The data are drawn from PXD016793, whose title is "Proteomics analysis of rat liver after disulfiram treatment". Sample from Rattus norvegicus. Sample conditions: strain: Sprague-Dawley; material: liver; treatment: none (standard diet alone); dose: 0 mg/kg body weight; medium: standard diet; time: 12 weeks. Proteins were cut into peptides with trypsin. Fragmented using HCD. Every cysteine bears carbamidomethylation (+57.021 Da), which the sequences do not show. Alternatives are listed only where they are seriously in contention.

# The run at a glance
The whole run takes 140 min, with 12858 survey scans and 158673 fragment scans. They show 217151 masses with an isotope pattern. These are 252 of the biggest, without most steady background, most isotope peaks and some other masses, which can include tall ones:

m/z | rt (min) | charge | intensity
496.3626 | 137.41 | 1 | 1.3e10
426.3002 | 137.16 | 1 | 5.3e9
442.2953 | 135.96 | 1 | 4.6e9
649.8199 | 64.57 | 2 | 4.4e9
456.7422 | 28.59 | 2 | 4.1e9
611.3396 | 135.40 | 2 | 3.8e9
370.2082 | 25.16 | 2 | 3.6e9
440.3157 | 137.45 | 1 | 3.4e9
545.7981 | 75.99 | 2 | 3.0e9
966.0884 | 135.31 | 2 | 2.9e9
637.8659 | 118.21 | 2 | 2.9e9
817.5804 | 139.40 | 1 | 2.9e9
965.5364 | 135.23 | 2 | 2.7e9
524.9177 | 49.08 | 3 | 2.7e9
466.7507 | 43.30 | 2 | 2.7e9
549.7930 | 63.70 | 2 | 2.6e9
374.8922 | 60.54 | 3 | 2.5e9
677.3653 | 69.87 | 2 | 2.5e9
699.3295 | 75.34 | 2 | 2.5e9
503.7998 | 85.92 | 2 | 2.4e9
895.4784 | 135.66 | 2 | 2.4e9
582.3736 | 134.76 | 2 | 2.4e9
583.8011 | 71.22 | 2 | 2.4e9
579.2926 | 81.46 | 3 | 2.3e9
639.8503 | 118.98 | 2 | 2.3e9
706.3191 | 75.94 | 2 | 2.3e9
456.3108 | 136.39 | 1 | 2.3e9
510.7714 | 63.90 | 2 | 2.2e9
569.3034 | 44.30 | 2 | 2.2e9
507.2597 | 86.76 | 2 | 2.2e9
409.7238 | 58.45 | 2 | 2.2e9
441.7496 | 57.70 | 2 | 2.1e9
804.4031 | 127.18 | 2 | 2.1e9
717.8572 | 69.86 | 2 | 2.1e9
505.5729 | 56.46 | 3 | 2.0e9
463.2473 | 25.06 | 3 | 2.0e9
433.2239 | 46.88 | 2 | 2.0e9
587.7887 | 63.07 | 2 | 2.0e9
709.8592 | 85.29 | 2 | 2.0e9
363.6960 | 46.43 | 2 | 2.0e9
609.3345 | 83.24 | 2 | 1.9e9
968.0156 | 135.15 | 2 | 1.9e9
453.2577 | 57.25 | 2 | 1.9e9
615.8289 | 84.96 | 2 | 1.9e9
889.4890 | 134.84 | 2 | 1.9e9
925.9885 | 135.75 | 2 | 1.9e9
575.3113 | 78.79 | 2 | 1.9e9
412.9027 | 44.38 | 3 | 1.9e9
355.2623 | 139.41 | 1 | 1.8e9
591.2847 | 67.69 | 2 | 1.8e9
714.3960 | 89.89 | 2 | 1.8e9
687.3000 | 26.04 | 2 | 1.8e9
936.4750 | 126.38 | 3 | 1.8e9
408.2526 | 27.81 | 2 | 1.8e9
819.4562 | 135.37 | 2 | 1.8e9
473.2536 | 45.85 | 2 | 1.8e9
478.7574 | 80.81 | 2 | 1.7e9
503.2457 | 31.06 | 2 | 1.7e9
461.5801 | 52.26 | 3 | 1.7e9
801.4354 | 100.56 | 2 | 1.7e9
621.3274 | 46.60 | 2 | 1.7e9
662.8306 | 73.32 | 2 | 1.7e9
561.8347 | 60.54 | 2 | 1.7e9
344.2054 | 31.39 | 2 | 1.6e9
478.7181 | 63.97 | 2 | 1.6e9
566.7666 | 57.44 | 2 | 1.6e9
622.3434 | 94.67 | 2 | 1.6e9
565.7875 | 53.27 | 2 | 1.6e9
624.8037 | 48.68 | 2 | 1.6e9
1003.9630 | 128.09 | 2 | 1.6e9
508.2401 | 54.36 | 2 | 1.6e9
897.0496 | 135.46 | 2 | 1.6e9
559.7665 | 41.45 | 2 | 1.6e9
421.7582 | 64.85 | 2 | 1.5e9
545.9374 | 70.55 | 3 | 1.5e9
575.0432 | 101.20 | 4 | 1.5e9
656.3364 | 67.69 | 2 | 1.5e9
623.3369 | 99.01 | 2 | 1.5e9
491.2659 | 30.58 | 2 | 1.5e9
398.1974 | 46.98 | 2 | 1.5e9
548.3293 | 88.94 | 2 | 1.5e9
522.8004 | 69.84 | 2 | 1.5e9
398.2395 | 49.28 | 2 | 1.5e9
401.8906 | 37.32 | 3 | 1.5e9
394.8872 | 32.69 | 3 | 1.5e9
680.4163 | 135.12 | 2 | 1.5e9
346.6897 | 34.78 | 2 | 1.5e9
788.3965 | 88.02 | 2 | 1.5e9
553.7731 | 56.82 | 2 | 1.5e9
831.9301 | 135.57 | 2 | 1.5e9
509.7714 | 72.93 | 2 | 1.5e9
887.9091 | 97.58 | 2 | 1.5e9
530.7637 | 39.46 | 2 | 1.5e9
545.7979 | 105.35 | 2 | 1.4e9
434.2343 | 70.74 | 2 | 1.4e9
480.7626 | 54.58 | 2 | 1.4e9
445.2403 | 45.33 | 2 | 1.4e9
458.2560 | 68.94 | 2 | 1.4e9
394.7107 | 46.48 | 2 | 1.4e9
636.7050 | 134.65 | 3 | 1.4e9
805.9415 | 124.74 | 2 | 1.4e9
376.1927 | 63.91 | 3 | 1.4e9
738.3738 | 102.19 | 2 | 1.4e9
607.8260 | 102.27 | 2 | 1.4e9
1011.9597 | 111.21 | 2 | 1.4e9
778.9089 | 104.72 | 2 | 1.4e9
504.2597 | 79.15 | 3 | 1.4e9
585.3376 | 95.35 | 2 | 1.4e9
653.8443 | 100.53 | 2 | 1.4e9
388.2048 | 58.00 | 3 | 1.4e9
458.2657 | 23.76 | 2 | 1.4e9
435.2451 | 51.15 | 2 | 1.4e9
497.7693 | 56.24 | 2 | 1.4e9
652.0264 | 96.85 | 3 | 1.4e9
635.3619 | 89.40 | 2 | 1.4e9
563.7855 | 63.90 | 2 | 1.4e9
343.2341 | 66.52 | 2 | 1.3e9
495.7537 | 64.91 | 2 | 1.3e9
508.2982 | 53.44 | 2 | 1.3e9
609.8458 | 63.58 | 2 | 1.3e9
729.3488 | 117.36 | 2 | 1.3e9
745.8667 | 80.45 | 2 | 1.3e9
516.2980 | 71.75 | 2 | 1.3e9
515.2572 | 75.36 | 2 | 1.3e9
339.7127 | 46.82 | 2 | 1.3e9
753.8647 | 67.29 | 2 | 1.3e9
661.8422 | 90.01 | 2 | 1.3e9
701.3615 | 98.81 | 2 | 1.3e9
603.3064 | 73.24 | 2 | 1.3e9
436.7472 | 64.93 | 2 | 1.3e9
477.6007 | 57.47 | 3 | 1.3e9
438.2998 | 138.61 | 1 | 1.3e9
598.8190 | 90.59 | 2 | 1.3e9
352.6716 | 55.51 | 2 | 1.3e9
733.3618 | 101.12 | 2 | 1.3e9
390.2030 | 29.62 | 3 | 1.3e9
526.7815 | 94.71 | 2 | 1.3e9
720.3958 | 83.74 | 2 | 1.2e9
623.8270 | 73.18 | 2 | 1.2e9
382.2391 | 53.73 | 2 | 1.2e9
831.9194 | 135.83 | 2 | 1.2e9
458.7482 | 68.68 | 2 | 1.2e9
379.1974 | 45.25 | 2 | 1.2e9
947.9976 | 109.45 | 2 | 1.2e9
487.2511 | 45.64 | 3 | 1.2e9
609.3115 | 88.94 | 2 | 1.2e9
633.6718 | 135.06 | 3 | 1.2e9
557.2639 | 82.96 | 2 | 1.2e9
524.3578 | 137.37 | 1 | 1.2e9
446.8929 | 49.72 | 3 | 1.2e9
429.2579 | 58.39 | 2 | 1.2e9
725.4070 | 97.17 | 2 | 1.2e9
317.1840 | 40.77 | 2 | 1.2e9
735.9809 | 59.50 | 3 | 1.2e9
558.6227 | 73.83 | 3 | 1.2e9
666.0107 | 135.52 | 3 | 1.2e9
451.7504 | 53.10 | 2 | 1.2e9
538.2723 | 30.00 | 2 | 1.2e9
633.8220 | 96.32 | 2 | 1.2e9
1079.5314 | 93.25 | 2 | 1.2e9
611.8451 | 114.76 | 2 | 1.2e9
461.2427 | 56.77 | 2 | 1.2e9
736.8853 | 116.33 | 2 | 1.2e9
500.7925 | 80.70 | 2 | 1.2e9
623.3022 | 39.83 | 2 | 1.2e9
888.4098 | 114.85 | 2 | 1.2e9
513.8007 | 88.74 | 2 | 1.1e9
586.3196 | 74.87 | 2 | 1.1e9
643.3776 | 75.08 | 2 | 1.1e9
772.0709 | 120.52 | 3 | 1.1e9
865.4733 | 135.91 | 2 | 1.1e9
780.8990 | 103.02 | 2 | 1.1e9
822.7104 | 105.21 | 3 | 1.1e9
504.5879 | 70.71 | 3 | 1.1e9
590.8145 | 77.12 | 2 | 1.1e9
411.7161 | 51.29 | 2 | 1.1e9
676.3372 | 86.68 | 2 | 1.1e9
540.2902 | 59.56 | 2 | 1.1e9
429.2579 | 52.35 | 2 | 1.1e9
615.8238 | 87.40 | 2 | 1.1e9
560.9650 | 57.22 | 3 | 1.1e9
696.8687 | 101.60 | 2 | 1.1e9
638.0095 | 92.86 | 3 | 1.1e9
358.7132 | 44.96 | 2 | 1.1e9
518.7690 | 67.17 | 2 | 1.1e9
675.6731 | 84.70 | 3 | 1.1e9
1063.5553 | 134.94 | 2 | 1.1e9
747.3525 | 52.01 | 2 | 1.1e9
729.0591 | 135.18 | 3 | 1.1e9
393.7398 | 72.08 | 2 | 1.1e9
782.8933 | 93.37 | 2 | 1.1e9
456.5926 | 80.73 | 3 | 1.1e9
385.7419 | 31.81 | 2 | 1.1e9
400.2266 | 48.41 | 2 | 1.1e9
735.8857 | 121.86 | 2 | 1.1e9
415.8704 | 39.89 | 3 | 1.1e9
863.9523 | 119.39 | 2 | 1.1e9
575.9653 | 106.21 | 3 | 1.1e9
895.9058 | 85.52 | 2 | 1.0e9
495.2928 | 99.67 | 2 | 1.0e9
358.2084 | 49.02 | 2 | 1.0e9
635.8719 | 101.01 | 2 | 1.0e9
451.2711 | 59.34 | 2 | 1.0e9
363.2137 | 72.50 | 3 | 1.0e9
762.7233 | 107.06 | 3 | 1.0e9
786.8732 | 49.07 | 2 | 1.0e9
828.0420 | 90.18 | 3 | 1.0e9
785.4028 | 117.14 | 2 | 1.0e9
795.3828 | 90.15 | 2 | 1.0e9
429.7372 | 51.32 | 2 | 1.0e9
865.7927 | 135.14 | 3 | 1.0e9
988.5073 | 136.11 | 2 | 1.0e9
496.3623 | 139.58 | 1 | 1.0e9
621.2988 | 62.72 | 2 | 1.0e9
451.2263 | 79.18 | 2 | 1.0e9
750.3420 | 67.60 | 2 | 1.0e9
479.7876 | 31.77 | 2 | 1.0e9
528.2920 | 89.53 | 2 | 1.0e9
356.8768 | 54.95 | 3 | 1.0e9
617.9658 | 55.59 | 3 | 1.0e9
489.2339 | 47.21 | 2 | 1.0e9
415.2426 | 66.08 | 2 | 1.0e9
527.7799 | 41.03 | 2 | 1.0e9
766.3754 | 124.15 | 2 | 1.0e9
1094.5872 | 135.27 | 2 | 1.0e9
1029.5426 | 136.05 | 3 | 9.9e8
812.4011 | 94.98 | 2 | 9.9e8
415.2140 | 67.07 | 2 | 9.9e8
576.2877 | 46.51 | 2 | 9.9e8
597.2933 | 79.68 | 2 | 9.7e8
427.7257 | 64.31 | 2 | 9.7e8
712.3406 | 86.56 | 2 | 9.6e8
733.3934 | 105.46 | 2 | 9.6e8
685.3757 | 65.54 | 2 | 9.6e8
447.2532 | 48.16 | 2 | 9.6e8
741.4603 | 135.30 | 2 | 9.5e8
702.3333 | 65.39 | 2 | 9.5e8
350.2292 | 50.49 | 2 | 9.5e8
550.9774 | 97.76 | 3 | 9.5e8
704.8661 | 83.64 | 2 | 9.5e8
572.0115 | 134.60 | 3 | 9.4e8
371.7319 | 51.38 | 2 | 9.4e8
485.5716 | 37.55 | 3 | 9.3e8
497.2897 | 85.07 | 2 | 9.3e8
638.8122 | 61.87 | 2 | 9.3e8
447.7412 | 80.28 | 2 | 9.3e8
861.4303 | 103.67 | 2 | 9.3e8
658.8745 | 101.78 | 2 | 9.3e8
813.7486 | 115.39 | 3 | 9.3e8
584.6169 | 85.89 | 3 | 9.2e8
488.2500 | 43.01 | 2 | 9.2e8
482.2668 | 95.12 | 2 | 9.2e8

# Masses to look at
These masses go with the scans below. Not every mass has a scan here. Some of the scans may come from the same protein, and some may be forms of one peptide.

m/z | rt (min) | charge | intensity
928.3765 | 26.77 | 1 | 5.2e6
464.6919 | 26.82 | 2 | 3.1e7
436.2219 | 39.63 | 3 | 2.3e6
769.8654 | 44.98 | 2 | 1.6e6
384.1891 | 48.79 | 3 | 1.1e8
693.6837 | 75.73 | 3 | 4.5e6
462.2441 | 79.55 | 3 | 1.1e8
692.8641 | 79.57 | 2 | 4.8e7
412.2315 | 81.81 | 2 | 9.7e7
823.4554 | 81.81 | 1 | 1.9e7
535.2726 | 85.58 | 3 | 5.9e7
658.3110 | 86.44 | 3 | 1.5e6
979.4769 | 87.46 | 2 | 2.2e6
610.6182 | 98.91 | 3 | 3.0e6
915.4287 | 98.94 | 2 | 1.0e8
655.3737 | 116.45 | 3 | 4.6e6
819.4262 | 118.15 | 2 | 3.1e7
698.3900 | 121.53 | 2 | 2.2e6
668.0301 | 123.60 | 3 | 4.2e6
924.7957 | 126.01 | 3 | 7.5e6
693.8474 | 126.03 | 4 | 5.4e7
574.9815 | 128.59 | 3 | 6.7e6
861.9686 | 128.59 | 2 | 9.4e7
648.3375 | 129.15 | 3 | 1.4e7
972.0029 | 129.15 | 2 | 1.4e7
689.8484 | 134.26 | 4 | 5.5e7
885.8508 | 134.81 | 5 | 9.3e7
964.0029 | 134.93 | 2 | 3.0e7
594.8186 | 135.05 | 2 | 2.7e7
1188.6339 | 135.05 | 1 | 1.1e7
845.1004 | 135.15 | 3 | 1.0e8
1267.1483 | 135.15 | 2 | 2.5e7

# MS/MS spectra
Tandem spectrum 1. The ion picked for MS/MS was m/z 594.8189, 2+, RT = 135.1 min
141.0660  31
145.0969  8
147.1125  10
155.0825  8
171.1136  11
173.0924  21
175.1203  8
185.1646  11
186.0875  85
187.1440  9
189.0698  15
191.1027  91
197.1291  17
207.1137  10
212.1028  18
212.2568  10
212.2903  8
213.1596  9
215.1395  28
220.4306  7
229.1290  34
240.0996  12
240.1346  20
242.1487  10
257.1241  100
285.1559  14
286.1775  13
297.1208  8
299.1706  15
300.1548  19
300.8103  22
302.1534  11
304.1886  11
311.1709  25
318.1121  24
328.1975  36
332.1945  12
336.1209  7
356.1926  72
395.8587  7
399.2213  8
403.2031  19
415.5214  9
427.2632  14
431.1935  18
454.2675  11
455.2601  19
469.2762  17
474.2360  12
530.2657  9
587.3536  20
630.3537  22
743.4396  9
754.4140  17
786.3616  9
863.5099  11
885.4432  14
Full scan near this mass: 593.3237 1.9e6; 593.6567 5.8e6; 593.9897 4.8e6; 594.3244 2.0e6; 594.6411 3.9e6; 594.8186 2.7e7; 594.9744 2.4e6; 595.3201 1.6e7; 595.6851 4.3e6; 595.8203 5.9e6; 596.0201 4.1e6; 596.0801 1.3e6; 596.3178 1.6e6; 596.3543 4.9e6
What each peak is:
191.1027,y2 +TA
304.1886,y3 +L
186.0875,b3 +GGA
257.1241,b4 +A
356.1926,b5 +V
455.2601,b6 +V
754.4140,b9 +LEG
885.4432,b10 +M
173.0924,y2-18
286.1775,y3-18
474.2360,y5-18
229.1290,a4
328.1975,a5
427.2632,a6
171.1136,AV internal
185.1646,VL-28 internal
187.1440,LT-28 internal
189.0698,GM internal
197.1291,LT-18 internal
213.1596,VL internal
215.1395,LT internal
242.1487,AAV internal
299.1706,GAAV internal
300.1548,LEG internal
302.1534,GML internal
318.1121,EGM internal
399.2213,VLEG internal
403.2031,GMLT internal
431.1935,LEGM internal
Peptide: GGAAVVLEGMLTA
Confidence: high

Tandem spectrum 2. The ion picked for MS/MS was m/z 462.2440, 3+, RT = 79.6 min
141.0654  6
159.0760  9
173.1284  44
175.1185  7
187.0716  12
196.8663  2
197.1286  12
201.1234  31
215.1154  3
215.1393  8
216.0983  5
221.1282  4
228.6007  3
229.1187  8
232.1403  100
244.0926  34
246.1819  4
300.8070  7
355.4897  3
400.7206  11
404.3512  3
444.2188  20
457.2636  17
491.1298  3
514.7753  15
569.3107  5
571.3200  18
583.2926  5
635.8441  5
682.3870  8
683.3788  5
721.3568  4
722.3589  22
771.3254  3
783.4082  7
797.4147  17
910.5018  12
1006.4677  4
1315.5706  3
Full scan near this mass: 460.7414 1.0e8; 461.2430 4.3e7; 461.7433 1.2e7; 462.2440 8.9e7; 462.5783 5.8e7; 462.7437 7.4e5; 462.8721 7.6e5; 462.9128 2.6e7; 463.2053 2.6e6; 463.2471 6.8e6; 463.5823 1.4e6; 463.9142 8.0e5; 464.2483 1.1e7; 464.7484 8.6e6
What each peak is:
175.1185,y1 +R
232.1403,y2 +G
444.2188,y4 +PD
400.7206,y7(2+) +SLR
457.2636,y8(2+) +I
514.7753,y9(2+) +D
571.3200,y10(2+) +L
635.8441,y11(2+) +E
244.0926,b3 +GGE
215.1154,y2-17
583.2926,y5-17
783.4082,y7-17
216.0983,a3
159.0760,GE-28 internal
173.1284,IS-28 internal
187.0716,GE internal
201.1234,IS internal
229.1187,LD internal
Peptide: GGELDISLRPDGR
Confidence: high

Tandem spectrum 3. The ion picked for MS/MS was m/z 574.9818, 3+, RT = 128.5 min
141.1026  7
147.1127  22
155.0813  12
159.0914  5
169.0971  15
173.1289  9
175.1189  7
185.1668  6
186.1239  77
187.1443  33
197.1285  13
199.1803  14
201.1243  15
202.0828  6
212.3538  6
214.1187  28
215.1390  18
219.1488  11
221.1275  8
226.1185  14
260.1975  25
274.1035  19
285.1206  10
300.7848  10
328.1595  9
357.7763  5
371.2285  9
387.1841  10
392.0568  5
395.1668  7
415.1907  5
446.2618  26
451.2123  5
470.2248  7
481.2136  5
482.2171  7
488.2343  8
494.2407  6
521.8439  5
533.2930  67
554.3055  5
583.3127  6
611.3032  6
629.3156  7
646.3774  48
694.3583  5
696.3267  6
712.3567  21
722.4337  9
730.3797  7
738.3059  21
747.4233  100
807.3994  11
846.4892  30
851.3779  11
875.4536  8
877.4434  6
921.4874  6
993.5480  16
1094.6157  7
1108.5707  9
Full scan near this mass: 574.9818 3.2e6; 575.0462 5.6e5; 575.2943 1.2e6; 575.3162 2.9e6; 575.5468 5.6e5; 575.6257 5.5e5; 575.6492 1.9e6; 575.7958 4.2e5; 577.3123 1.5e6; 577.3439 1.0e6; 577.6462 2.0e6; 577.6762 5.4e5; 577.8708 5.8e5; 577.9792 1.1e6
What each peak is:
147.1127,y1 +K
260.1975,y2 +L
446.2618,y4 +GE
533.2930,y5 +S
646.3774,y6 +L
747.4233,y7 +T
846.4892,y8 +V
993.5480,y9 +F
1094.6157,y10 +T
214.1187,b2 +NV
328.1595,b3 +N
415.1907,b4 +S
629.3156,b6 +TL
730.3797,b7 +T
877.4434,b8 +F
371.2285,y3-18
712.3567,b7-18
186.1239,a2
173.1289,VT-28 internal
187.1443,TL-28 internal
197.1285,TL-18 internal
201.1243,VT internal
202.0828,NS internal
215.1390,TL internal
274.1035,SGE internal
Peptide: NVNSTLTFVTLSGELK
Confidence: high

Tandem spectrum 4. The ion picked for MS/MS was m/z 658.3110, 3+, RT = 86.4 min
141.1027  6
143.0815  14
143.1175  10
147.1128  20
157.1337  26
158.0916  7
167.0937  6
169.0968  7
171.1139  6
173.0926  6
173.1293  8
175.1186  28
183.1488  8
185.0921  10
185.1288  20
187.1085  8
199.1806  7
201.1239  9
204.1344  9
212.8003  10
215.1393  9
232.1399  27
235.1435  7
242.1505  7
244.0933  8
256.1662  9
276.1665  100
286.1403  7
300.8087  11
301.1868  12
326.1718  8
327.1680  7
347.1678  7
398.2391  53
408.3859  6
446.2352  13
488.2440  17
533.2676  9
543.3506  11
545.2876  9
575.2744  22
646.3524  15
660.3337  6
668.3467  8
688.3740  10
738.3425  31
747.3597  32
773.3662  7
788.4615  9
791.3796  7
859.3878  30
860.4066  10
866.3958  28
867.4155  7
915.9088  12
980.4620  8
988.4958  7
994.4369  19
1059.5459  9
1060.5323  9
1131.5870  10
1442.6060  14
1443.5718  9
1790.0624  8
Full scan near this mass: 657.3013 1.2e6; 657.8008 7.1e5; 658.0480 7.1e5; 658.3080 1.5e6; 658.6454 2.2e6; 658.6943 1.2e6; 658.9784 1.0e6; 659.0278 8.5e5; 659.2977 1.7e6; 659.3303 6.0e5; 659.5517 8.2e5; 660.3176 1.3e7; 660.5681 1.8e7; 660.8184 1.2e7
What each peak is:
175.1186,y1 +R
276.1665,y2 +T
488.2440,y4 +PD
575.2744,y5 +S
738.3425,y6 +Y
866.3958,y7 +Q
773.3662,y13(2+)
859.3878,y15(2+) +GD
143.0815,b2 +AA
256.1662,b3 +I
994.4369,b10
158.0916,y1-17
242.1505,AIG internal
286.1403,IGD internal
Peptide: AAIGDTTVQDIQYSPDTR with a sodium ion in place of a proton (+21.982 Da) (unlocalised)
Confidence: fairly high

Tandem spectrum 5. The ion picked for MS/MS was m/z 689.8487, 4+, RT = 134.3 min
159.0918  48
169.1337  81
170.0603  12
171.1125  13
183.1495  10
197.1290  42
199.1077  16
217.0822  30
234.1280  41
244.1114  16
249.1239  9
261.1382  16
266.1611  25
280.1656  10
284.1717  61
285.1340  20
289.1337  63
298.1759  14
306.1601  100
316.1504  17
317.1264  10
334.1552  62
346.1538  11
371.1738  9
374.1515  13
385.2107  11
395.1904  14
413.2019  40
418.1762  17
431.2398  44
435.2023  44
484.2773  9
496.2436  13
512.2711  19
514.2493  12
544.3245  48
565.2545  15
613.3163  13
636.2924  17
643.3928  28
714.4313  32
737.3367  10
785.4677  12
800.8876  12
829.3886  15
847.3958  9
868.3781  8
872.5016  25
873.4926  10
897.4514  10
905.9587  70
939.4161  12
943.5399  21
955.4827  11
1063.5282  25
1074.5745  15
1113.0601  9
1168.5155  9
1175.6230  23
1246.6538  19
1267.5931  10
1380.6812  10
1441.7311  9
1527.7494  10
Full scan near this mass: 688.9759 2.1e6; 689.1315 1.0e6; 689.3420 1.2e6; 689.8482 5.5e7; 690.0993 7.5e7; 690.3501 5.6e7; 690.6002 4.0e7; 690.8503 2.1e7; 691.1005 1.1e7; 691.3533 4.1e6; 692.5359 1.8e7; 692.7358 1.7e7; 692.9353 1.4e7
What each peak is:
284.1717,y2 +HK
431.2398,y3 +F
544.3245,y4 +L
643.3928,y5 +V
714.4313,y6 +A
785.4677,y7 +A
872.5016,y8 +S
943.5399,y9 +A
1074.5745,y10 +M
1175.6230,y11 +T
1246.6538,y12 +A
800.8876,y15(2+) +CGH
905.9587,y17(2+) +PL
955.4827,y18(2+) +V
1063.5282,y20(2+) +SE
1113.0601,y21(2+) +V
334.1552,b2 +WF
435.2023,b3 +T
847.3958,b7
266.1611,y2-18
897.4514,y17-17(2+)
514.2493,b4-18
613.3163,b5-18
829.3886,b7-18
306.1601,a2
169.1337,PV-28 internal
171.1125,AV internal
197.1290,PV internal
199.1077,TP internal
217.0822,SE internal
249.1239,FT internal
280.1656,TPV-18 internal
285.1340,FH internal
298.1759,TPV internal
316.1504,VSE internal
371.1738,PLC internal
385.2107,TPVS internal
413.2019,PVSE internal
512.2711,PVSEV internal
565.2545,PLCGH internal
636.2924,PLCGHA internal
159.0918,immonium W
Peptide: WFTPVSEVPLCGHATMASAAVLFHK
Confidence: high

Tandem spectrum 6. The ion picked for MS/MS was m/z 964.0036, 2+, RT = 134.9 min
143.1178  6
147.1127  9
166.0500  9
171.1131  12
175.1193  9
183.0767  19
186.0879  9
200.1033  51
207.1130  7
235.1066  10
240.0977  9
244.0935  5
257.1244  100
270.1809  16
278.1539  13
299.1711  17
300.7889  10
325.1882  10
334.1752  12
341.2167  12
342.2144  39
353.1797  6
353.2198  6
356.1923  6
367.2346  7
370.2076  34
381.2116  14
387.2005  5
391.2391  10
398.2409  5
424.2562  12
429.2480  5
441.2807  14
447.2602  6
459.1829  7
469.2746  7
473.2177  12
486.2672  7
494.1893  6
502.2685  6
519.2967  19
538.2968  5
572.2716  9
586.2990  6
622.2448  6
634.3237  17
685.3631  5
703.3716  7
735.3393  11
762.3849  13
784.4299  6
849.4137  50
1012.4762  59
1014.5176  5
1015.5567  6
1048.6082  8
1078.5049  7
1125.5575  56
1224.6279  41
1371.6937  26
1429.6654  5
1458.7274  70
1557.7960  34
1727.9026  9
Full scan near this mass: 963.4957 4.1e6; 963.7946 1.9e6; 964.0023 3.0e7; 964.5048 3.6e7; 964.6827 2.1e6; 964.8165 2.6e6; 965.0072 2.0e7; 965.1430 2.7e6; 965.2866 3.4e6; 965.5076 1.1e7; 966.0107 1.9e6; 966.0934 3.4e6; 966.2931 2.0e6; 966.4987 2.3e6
What each peak is:
147.1127,y1 +K
278.1539,y2 +M
391.2391,y3 +I
519.2967,y4 +Q
634.3237,y5 +D
762.3849,y6 +Q
849.4137,y7 +S
1012.4762,y8 +Y
1125.5575,y9 +I
1224.6279,y10 +V
1371.6937,y11 +F
1458.7274,y12 +S
1557.7960,y13 +V
1727.9026,y15 +GL
200.1033,b2 +AQ
257.1244,b3 +G
370.2076,b4 +L
469.2746,b5 +V
703.3716,b7 +SF
502.2685,y4-17
183.0767,b2-17
240.0977,b3-17
353.1797,b4-17
538.2968,b6-18
685.3631,b7-18
784.4299,b8-18
342.2144,a4
441.2807,a5
143.1178,GL-28 internal
171.1131,GL internal
186.0879,QG internal
207.1130,SF-28 internal
235.1066,SF internal
244.0935,QD internal
270.1809,GLV internal
299.1711,QGL internal
334.1752,VSF internal
398.2409,QGLV internal
447.2602,LVSF internal
459.1829,SQDQ internal
494.1893,YSQD internal
Peptide: AQGLVSFVIYSQDQIMK
Confidence: high

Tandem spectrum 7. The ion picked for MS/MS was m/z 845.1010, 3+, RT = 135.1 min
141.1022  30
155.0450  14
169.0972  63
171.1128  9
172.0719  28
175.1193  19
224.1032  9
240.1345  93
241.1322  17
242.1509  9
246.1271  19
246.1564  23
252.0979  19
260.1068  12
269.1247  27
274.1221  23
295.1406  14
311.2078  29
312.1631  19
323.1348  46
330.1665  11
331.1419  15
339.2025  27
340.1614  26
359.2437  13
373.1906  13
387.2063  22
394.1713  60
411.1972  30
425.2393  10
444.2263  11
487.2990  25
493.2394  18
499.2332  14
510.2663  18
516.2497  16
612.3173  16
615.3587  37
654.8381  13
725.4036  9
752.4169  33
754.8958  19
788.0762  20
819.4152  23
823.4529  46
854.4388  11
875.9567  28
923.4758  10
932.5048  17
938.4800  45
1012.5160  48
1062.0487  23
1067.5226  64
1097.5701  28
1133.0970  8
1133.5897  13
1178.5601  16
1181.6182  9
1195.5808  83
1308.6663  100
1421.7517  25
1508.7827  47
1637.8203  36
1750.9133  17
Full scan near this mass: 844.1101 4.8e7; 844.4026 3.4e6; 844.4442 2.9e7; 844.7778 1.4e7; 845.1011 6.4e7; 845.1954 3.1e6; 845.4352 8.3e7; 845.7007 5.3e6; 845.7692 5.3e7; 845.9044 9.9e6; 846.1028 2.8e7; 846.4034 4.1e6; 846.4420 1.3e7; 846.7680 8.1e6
What each peak is:
175.1193,y1 +R
246.1564,y2 +A
359.2437,y3 +I
487.2990,y4 +Q
615.3587,y5 +Q
752.4169,y6 +H
823.4529,y7 +A
938.4800,y8 +D
1067.5226,y9 +E
1195.5808,y10 +Q
1308.6663,y11 +L
654.8381,y11(2+)
1421.7517,y12 +I
1508.7827,y13 +S
754.8958,y13(2+)
1637.8203,y14 +E
819.4152,y14(2+)
1750.9133,y15 +L
875.9567,y15(2+)
932.5048,y16(2+) +L
1012.5160,y17(2+) +C
1062.0487,y18(2+) +V
1097.5701,y19(2+) +A
1133.0970,y20(2+) +A
1181.6182,y21(2+) +P
788.0762,y21(3+)
172.0719,b2 +GN
269.1247,b3 +P
340.1614,b4 +A
411.1972,b5 +A
510.2663,b6 +V
1178.5601,y10-17
155.0450,b2-17
252.0979,b3-17
323.1348,b4-17
394.1713,b5-17
493.2394,b6-17
241.1322,a3
141.1022,PA-28 internal
169.0972,PA internal
171.1128,AV internal
240.1345,PAA internal
242.1509,LQ internal
246.1271,CL-28 internal
260.1068,VC internal
274.1221,CL internal
330.1665,LES internal
331.1419,AVC internal
339.2025,PAAV internal
373.1906,VCL internal
387.2063,CLL internal
444.2263,AVCL internal
499.2332,PAAVC internal
516.2497,CLLE internal
612.3173,PAAVCL internal
1133.5897,y20(2+) isotope
Peptide: GNPAAVCLLESILQEDAHQQIAR
Confidence: high

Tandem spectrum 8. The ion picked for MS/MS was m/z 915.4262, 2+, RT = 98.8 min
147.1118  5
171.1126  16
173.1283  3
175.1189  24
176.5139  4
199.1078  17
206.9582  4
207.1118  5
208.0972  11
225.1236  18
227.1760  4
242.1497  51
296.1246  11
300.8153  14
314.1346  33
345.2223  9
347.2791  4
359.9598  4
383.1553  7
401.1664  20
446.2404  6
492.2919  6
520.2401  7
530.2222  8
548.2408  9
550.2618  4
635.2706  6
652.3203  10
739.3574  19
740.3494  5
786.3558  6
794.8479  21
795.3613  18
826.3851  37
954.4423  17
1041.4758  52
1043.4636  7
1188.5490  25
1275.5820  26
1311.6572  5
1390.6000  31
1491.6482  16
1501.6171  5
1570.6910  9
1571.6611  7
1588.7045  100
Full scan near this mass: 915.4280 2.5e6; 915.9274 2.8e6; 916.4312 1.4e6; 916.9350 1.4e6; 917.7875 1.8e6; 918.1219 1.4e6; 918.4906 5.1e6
What each peak is:
175.1189,y1 +R
345.2223,y3 +GL
492.2919,y4 +F
652.3203,y5 +C
739.3574,y6 +S
826.3851,y7 +S
954.4423,y8 +Q
1041.4758,y9 +S
1188.5490,y10 +F
1275.5820,y11 +S
1390.6000,y12 +D
1491.6482,y13 +T
1588.7045,y14 +P
794.8479,y14(2+)
242.1497,b2 +LQ
1570.6910,y14-18
1571.6611,y14-17
225.1236,b2-17
171.1126,GL internal
199.1078,PT internal
296.1246,PTD-18 internal
314.1346,PTD internal
401.1664,PTDS internal
Peptide: LQPTDSFSQSSCFGLR
Confidence: high

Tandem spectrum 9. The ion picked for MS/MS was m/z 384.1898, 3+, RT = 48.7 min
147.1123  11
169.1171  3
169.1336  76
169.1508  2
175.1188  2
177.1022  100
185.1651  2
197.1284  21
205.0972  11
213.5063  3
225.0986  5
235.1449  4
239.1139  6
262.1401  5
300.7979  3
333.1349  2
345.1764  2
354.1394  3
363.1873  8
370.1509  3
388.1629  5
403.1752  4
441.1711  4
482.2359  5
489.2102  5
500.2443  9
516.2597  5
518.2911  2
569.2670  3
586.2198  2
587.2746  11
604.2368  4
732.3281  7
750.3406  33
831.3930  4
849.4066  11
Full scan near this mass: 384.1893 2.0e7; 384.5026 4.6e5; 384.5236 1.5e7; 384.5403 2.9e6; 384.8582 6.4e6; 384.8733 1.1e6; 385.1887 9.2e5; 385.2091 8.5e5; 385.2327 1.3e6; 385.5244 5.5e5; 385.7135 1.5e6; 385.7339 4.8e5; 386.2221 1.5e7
What each peak is:
147.1123,y1 +K
262.1401,y2 +D
363.1873,y3 +T
500.2443,y4 +H
587.2746,y5 +S
750.3406,y6 +Y
849.4066,y7 +V
205.0972,b2 +GF
345.1764,y3-18
482.2359,y4-18
569.2670,y5-18
732.3281,y6-18
831.3930,y7-18
177.1022,a2
169.1336,PV-28 internal
197.1284,PV internal
225.0986,SH internal
239.1139,HT internal
354.1394,HTD internal
370.1509,YSH-18 internal
388.1629,YSH internal
441.1711,SHTD internal
489.2102,YSHT internal
Peptide: GFPVYSHTDK
Confidence: high

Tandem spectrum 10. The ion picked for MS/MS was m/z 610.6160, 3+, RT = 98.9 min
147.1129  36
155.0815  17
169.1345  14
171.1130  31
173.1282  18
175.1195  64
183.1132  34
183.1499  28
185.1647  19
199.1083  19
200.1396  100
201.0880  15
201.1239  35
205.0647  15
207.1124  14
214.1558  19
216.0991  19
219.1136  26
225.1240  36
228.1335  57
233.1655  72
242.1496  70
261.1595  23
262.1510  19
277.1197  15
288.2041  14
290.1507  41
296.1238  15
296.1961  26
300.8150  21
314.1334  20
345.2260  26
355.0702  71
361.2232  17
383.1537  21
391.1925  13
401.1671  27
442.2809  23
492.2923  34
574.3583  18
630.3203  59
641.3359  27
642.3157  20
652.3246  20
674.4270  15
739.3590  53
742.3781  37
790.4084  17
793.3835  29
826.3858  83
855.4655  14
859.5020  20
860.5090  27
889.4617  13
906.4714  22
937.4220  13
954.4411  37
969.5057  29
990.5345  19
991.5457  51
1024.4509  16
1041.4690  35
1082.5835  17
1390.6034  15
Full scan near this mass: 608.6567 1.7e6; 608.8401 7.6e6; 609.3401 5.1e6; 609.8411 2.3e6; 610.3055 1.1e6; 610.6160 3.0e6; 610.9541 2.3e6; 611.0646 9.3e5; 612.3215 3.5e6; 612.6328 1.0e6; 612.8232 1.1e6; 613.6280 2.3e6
The same neutral mass as scan 8, in a different charge state and at about the same time. Recurring here: scan 8's y3, y4, y5, y6, y7, y8, y9 and y12.
What each peak is:
175.1195,y1 +R
288.2041,y2 +L
345.2260,y3 +G
492.2923,y4 +F
652.3246,y5 +C
739.3590,y6 +S
826.3858,y7 +S
954.4411,y8 +Q
1041.4690,y9 +S
1390.6034,y12 +DSF
242.1496,b2 +LQ
642.3157,b6
937.4220,y8-17
1024.4509,y9-17
225.1240,b2-17
214.1558,a2
296.1238,PTD-18 internal
314.1334,PTD internal
401.1671,PTDS internal
Peptide: LQPTDSFSQSSCFGLR
Confidence: fairly high

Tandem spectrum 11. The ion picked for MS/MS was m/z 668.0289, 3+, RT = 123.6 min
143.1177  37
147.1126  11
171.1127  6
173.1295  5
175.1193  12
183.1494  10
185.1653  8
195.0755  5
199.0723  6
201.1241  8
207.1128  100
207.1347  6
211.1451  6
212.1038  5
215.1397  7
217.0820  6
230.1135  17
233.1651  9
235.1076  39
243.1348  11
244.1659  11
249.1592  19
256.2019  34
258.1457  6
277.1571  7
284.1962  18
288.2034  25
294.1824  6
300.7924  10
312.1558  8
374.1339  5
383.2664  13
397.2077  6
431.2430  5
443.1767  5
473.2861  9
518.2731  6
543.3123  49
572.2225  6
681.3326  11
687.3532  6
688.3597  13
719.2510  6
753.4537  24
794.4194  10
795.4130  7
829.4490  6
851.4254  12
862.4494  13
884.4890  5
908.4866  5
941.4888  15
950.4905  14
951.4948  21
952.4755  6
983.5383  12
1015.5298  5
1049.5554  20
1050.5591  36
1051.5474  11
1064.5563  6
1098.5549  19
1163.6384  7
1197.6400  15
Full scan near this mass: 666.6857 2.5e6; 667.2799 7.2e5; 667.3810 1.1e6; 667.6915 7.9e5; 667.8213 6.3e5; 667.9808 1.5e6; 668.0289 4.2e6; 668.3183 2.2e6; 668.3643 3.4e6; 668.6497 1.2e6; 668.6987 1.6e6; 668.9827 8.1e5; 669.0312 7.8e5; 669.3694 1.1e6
What each peak is:
147.1126,y1 +K
543.3123,y5
753.4537,y7 +PL
983.5383,y9 +TE
1197.6400,y11 +VN(deam)
884.4890,y16(2+)
235.1076,b2 +SF
258.1457,y2-18
207.1128,a2
397.2077,PGIE internal
443.1767,N(deam)TEP internal
Peptide: SFLESLKVN(deam)TEPLPGIEK
Confidence: fairly high

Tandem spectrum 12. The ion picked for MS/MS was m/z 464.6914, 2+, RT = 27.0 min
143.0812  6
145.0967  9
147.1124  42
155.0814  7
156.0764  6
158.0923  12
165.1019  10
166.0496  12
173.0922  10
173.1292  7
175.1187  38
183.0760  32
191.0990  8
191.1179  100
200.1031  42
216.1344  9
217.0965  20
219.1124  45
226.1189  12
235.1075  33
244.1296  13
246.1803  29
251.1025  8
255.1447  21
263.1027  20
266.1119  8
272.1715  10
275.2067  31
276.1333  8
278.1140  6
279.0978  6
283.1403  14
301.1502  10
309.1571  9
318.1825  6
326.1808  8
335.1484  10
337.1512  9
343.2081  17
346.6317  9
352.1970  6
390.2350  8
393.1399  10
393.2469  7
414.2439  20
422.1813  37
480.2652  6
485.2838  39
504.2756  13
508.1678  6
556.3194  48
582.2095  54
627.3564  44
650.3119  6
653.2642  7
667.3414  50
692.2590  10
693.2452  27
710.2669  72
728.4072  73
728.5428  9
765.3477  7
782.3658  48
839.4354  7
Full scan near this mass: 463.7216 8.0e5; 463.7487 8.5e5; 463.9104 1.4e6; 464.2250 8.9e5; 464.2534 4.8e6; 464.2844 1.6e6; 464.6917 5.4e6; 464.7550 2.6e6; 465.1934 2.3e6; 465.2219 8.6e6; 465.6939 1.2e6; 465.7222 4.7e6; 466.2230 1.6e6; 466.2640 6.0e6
What each peak is:
175.1187,y1 +R
335.1484,y2 +C
422.1813,y3 +S
582.2095,y4 +C
710.2669,y5 +Q
219.1124,b2 +AF
158.0923,y1-17
692.2590,y5-18
693.2452,y5-17
346.6317,y5-18(2+)
191.1179,a2
Peptide: AFQCSCR
Confidence: high
Probably co-isolated: FDYNDKK [z=2] - y1 147.1124, b2 263.1027, y2 275.2067, y3 390.2350, y4 504.2756, y5 667.3414, y6 782.3658

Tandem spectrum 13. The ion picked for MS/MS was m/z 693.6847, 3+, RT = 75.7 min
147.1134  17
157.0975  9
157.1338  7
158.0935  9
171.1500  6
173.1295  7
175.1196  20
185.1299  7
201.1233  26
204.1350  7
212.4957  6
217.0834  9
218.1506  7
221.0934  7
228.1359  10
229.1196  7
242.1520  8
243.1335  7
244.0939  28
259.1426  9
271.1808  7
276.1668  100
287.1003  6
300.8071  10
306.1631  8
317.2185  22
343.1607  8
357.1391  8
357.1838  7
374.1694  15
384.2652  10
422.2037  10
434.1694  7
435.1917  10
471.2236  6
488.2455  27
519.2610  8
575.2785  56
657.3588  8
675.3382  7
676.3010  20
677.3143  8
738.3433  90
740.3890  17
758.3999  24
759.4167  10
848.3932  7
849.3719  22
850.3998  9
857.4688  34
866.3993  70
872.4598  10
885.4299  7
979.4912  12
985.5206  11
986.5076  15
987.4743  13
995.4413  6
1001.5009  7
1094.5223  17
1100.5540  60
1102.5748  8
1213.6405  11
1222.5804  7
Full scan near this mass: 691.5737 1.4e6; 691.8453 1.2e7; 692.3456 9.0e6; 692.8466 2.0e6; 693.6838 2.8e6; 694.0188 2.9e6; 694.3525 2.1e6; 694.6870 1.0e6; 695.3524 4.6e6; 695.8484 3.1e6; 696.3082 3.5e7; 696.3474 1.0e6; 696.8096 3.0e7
Relative to scan 4, this peptide measures about 106.12 Da heavier. Shared peaks include that scan's y1, y2, y4, y5, y6 and y7. Shifted by that mass: that scan's b10 to 1100.5540 (b11 here).
What each peak is:
175.1196,y1 +R
276.1668,y2 +T
488.2455,y4 +PD
575.2785,y5 +S
738.3433,y6 +Y
866.3993,y7 +Q
979.4912,y8 +I
1094.5223,y9 +D
1222.5804,y10 +Q
848.3932,y15(2+)
271.1808,b3 +KAA
384.2652,b4 +I
657.3588,b7 +GDT
758.3999,b8 +T
857.4688,b9 +V
985.5206,b10 +Q
1100.5540,b11 +D
1213.6405,b12 +I
158.0935,y1-17
259.1426,y2-17
374.1694,y3-17
471.2236,y4-17
849.3719,y7-17
740.3890,b8-18
157.1338,AI-28 internal
173.1295,TV-28 internal
185.1299,AI internal
201.1233,TV internal
217.0834,DT internal
228.1359,VQ internal
229.1196,DI internal
242.1520,IQ internal
244.0939,QD internal
343.1607,VQD internal
Peptide: KAAIGDTTVQDIQYSPDTR
Confidence: high

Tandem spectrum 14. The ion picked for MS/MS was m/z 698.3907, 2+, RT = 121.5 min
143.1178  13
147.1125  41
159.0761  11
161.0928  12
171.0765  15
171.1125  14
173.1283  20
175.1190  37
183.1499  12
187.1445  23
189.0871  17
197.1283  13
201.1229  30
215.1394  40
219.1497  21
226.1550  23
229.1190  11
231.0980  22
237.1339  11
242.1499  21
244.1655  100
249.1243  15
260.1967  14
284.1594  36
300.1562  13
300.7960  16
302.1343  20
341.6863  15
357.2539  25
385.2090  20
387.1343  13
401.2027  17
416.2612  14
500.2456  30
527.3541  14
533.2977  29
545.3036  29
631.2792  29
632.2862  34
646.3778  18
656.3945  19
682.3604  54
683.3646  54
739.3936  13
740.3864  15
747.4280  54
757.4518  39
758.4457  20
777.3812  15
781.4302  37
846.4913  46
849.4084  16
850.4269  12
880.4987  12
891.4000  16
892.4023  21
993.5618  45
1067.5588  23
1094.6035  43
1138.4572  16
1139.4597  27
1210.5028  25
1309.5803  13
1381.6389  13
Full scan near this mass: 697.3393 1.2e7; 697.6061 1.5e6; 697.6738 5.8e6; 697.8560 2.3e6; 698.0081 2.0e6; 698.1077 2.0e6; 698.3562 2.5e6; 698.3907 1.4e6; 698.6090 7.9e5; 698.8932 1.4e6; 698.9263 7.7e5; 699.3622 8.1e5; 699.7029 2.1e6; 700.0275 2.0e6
Relative to scan 3, the neutral mass is about 327.16 Da lighter. Shared peaks include that scan's y1, y2, y5, y6, y7, y8, y9 and y10.
What each peak is:
147.1125,y1 +K
260.1967,y2 +L
533.2977,y5 +SGE
646.3778,y6 +L
747.4280,y7 +T
846.4913,y8 +V
993.5618,y9 +F
1094.6035,y10 +T
189.0871,b2 +ST
171.0765,b2-18
284.1594,b3-18
385.2090,b4-18
161.0928,a2
300.1562,GEL internal
Peptide: STLTFVTLSGELK
Confidence: high

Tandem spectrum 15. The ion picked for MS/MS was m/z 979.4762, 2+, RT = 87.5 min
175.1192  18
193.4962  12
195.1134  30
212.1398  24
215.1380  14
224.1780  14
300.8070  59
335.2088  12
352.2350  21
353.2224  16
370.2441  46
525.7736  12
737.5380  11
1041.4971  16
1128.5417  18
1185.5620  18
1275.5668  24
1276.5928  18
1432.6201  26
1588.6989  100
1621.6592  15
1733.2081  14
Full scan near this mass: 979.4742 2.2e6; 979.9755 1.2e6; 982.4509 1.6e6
Compared with scan 8, this peptide measures about 128.10 Da heavier. The peaks in common include that scan's y1, y9, y11 and y14. Shifted by that mass: that scan's b2 to 370.2441 (b3 here).
What each peak is:
175.1192,y1 +R
1041.4971,y9
1275.5668,y11 +SF
1588.6989,y14 +PTD
370.2441,b3 +KLQ
224.1780,b2-18
352.2350,b3-18
353.2224,b3-17
Peptide: KLQPTDSFSQSSCFGLR
Confidence: fairly high

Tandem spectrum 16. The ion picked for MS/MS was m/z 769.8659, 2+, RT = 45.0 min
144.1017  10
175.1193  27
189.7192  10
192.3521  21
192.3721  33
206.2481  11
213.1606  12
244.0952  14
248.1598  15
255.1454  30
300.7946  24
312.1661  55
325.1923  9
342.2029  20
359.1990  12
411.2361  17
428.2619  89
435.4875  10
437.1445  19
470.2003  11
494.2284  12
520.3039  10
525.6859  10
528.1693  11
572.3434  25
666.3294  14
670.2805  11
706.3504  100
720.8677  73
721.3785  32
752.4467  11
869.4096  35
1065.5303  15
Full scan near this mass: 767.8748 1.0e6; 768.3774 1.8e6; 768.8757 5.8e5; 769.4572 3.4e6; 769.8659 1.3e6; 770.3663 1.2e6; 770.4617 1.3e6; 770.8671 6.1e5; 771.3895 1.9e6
What each peak is: none
Peptide: no confident match

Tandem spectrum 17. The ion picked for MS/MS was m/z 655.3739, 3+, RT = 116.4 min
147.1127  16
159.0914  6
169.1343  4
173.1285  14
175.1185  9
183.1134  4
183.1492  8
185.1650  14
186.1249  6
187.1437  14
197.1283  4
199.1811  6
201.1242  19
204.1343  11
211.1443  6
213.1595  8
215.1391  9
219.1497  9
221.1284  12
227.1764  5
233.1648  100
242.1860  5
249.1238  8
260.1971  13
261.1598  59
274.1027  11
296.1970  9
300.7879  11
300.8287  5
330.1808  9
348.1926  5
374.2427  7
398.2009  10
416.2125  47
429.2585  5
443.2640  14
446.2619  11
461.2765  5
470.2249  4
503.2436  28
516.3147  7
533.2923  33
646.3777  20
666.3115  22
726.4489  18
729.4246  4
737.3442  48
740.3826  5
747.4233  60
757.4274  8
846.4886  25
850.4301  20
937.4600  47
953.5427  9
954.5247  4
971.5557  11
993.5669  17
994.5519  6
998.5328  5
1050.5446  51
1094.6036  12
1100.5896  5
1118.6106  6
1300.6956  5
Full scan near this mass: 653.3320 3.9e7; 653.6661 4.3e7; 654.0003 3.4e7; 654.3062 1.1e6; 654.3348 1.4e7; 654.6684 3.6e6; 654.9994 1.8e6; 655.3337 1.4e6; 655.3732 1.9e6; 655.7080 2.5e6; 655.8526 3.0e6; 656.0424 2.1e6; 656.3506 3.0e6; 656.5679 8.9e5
Relative to scan 3, the neutral mass is about 241.18 Da heavier. Shared peaks include that scan's y2, y4, y5, y6, y7, y8, y9 and y10. Moved by the same mass: scan 3's b7 to 971.5557 (b9 here), b8 to 1118.6106 (b10 here).
What each peak is:
147.1127,y1 +K
260.1971,y2 +L
446.2619,y4 +GE
533.2923,y5 +S
646.3777,y6 +L
747.4233,y7 +T
846.4886,y8 +V
993.5669,y9 +F
1094.6036,y10 +T
242.1860,b2 +IK
757.4274,b7
971.5557,b9 +LT
1118.6106,b10 +F
729.4246,y7-18
219.1497,b4-18(2+)
740.3826,b7-17
953.5427,b9-18
954.5247,b9-17
274.1027,SGE internal
330.1808,TFV-18 internal
348.1926,TFV internal
Peptide: IKNVNSTLTFVTLSGELK
Confidence: high
Probably co-isolated: FILSIAYSPDGK [z=2] - y2 204.1343, b2 261.1598, b3 374.2427, y4 416.2125, b4 461.2765, y5 503.2436, y6 666.3115, y7 737.3442, y8 850.4301, y9 937.4600, y10 1050.5446

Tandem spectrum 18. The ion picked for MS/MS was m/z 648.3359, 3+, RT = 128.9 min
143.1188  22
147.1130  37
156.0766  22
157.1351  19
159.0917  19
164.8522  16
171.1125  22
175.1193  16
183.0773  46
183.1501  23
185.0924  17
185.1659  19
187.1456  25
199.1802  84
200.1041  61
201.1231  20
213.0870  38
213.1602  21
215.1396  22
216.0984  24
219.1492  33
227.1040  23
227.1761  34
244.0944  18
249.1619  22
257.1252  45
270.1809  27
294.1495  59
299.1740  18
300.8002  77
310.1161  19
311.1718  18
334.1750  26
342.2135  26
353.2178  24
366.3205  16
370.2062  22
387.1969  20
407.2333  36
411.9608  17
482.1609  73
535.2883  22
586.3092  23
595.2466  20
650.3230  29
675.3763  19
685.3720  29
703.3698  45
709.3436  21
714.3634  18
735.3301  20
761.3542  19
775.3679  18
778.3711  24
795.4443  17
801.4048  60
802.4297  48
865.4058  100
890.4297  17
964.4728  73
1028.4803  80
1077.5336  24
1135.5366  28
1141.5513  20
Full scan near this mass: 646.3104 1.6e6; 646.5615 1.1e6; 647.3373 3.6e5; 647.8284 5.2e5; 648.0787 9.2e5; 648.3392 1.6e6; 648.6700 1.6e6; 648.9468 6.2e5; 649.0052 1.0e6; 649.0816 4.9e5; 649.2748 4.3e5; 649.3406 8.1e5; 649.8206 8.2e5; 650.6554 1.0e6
Compared with scan 6, this peptide measures about 15.99 Da heavier. Recurring here: scan 6's b2, b3, b4, b7 and y1. Moved by the same mass: scan 6's y2 to 294.1495, y3 to 407.2333, y4 to 535.2883, y5 to 650.3230, y6 to 778.3711.
What each peak is:
147.1130,y1 +K
294.1495,y2 +M(ox)
407.2333,y3 +I
535.2883,y4 +Q
650.3230,y5 +D
778.3711,y6 +Q
865.4058,y7 +S
1028.4803,y8 +Y
1141.5513,y9 +I
200.1041,b2 +AQ
257.1252,b3 +G
370.2062,b4 +L
703.3698,b7 +VSF
761.3542,y6-17
964.4728,y8-64
183.0773,b2-17
685.3720,b7-18
342.2135,a4
270.1809,GLV internal
299.1740,QGL internal
334.1750,VSF internal
Peptide: AQGLVSFVIYSQDQIM(ox)K
Confidence: high

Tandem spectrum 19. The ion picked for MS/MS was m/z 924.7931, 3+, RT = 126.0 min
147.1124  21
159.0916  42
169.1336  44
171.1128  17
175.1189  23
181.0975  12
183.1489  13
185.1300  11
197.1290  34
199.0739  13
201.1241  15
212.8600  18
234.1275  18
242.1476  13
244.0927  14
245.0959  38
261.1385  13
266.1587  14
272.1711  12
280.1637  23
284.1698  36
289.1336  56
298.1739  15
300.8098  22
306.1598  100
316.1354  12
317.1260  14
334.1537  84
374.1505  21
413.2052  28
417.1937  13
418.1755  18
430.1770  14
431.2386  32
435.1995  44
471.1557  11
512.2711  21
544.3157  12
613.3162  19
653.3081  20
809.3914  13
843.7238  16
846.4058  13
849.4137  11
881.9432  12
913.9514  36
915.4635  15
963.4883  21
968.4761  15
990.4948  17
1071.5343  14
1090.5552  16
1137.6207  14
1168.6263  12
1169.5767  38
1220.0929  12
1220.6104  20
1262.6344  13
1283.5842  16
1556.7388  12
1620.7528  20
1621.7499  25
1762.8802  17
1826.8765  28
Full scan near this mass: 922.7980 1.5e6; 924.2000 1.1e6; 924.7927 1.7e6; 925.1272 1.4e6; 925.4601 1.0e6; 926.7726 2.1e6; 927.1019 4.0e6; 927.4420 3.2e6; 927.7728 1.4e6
Against scan 5, this peptide measures about 15.99 Da heavier. Recurring here: that scan's b2, b3, y2, y3 and y4. Shifted by that mass, divided by the ion's charge: that scan's y10 to 1090.5552, y12 to 1262.6344, y17(2+) to 913.9514, y18(2+) to 963.4883, y20(2+) to 1071.5343.
What each peak is:
147.1124,y1 +K
284.1698,y2 +H
431.2386,y3 +F
544.3157,y4 +L
1090.5552,y10
1262.6344,y12 +AT
1826.8765,y17
913.9514,y17(2+)
963.4883,y18(2+) +V
1071.5343,y20(2+) +SE
1169.5767,y22(2+) +PV
1220.0929,y23(2+) +T
334.1537,b2 +WF
435.1995,b3 +T
266.1587,y2-18
417.1937,b3-18
613.3162,b5-18
306.1598,a2
169.1336,PV-28 internal
171.1128,AV internal
197.1290,PV internal
242.1476,AAV internal
280.1637,TPV-18 internal
298.1739,TPV internal
512.2711,PVSEV internal
159.0916,immonium W
Peptide: WFTPVSEVPLCGHATM(ox)ASAAVLFHK
Confidence: fairly high

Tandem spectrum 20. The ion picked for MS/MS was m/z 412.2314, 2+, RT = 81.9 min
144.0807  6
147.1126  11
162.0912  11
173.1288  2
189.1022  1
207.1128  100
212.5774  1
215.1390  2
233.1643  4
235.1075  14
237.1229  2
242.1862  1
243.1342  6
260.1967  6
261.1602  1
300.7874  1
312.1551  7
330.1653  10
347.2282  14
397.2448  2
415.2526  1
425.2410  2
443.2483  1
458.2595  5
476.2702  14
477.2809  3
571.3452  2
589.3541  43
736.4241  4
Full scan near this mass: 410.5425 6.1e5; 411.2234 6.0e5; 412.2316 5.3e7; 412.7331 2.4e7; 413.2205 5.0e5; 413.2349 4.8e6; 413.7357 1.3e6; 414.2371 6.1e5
What each peak is:
147.1126,y1 +K
260.1967,y2 +L
347.2282,y3 +S
476.2702,y4 +E
589.3541,y5 +L
736.4241,y6 +F
235.1075,b2 +SF
242.1862,y2-18
458.2595,y4-18
571.3452,y5-18
207.1128,a2
215.1390,LE-28 internal
233.1643,FL-28 internal
243.1342,LE internal
261.1602,FL internal
312.1551,LES-18 internal
330.1653,LES internal
443.2483,LESL internal
Peptide: SFLESLK
Confidence: high

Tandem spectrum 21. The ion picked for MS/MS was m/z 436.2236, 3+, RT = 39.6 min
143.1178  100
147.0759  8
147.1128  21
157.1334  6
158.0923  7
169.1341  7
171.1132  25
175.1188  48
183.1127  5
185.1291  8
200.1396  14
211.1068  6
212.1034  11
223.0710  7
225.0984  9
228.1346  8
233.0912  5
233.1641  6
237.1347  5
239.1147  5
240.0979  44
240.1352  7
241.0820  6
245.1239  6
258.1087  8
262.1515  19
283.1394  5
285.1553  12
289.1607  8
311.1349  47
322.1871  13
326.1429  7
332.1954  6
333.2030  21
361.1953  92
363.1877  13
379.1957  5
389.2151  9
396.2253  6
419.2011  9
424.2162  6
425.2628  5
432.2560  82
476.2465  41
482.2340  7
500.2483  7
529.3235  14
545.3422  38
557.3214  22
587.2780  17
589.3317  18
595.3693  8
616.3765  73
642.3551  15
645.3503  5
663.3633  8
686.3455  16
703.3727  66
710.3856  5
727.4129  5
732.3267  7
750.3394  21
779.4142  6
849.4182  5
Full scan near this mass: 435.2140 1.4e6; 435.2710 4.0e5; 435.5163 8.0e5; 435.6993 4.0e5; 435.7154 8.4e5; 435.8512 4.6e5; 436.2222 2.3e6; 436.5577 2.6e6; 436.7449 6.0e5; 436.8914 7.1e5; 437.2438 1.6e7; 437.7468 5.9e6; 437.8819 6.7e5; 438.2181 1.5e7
Compared with scan 9, this peptide measures about 156.10 Da heavier. The peaks in common include that scan's y1, y3, y4, y5, y6 and y7. Moved by the same mass: scan 9's b2 to 361.1953 (b3 here).
What each peak is:
147.1128,y1 +K
363.1877,y3 +TD
500.2483,y4 +H
587.2780,y5 +S
750.3394,y6 +Y
849.4182,y7 +V
361.1953,b3 +RGF
557.3214,b5 +PV
482.2340,y4-18
732.3267,y6-18
333.2030,a3
529.3235,a5
Peptide: RGFPVYSHTDK
Confidence: high

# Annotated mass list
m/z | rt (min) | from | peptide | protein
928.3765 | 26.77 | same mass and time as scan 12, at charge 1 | AFQCSCR | Pbld
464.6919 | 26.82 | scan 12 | AFQCSCR | Pbld
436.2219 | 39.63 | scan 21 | RGFPVYSHTDK | Glyat
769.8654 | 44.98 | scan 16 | unknown | -
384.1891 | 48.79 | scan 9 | GFPVYSHTDK | Glyat
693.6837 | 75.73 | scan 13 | KAAIGDTTVQDIQYSPDTR | Pbld
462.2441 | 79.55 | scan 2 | GGELDISLRPDGR | Pbld
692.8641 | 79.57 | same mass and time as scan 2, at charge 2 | GGELDISLRPDGR | Pbld
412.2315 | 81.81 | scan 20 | SFLESLK | Pbld
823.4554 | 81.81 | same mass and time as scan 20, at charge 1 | SFLESLK | Pbld
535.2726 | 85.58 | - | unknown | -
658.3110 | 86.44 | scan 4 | AAIGDTTVQDIQYSPDTR, carrying a sodium ion in place of a proton (+21.982 Da) at an undetermined site | Pbld
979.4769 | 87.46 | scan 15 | KLQPTDSFSQSSCFGLR | Pbld
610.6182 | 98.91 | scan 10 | LQPTDSFSQSSCFGLR | Pbld
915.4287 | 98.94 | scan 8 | LQPTDSFSQSSCFGLR | Pbld
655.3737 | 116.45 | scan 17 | IKNVNSTLTFVTLSGELK | Pbld
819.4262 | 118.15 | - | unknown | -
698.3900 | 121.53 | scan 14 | STLTFVTLSGELK | Pbld
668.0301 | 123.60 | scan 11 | SFLESLKVN(deam)TEPLPGIEK | Pbld
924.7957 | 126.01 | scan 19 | WFTPVSEVPLCGHATM(ox)ASAAVLFHK | Pbld
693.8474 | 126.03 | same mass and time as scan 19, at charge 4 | WFTPVSEVPLCGHATM(ox)ASAAVLFHK | Pbld
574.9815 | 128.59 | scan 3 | NVNSTLTFVTLSGELK | Pbld
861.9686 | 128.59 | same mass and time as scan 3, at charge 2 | NVNSTLTFVTLSGELK | Pbld
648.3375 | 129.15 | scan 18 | AQGLVSFVIYSQDQIM(ox)K | Glyat
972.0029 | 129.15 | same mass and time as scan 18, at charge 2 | AQGLVSFVIYSQDQIM(ox)K | Glyat
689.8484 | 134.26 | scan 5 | WFTPVSEVPLCGHATMASAAVLFHK | Pbld
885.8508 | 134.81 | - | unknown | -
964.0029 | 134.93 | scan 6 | AQGLVSFVIYSQDQIMK | Glyat
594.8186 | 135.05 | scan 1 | GGAAVVLEGMLTA | Pbld
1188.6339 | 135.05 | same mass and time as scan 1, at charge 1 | GGAAVVLEGMLTA | Pbld
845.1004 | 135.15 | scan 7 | GNPAAVCLLESILQEDAHQQIAR | Pbld
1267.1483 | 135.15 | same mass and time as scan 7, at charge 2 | GNPAAVCLLESILQEDAHQQIAR | Pbld

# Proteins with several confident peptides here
- Scans 1, 2, 3, 4, 5, 7, 8, 10, 11, 12, 13, 14, 15, 17, 19 and 20: 14 peptides of Phenazine biosynthesis-like domain-containing protein (Pbld, Q68G31). These scans cover residues 18-40, 52-111, 141-159, 172-189, 252-271 and 276-288 of its 288 residues.
- Scans 6, 9, 18 and 21: 3 peptides of Glycine N-acyltransferase (Glyat, Q5PQT3). These scans cover residues 239-255 and 257-267 of its 296 residues.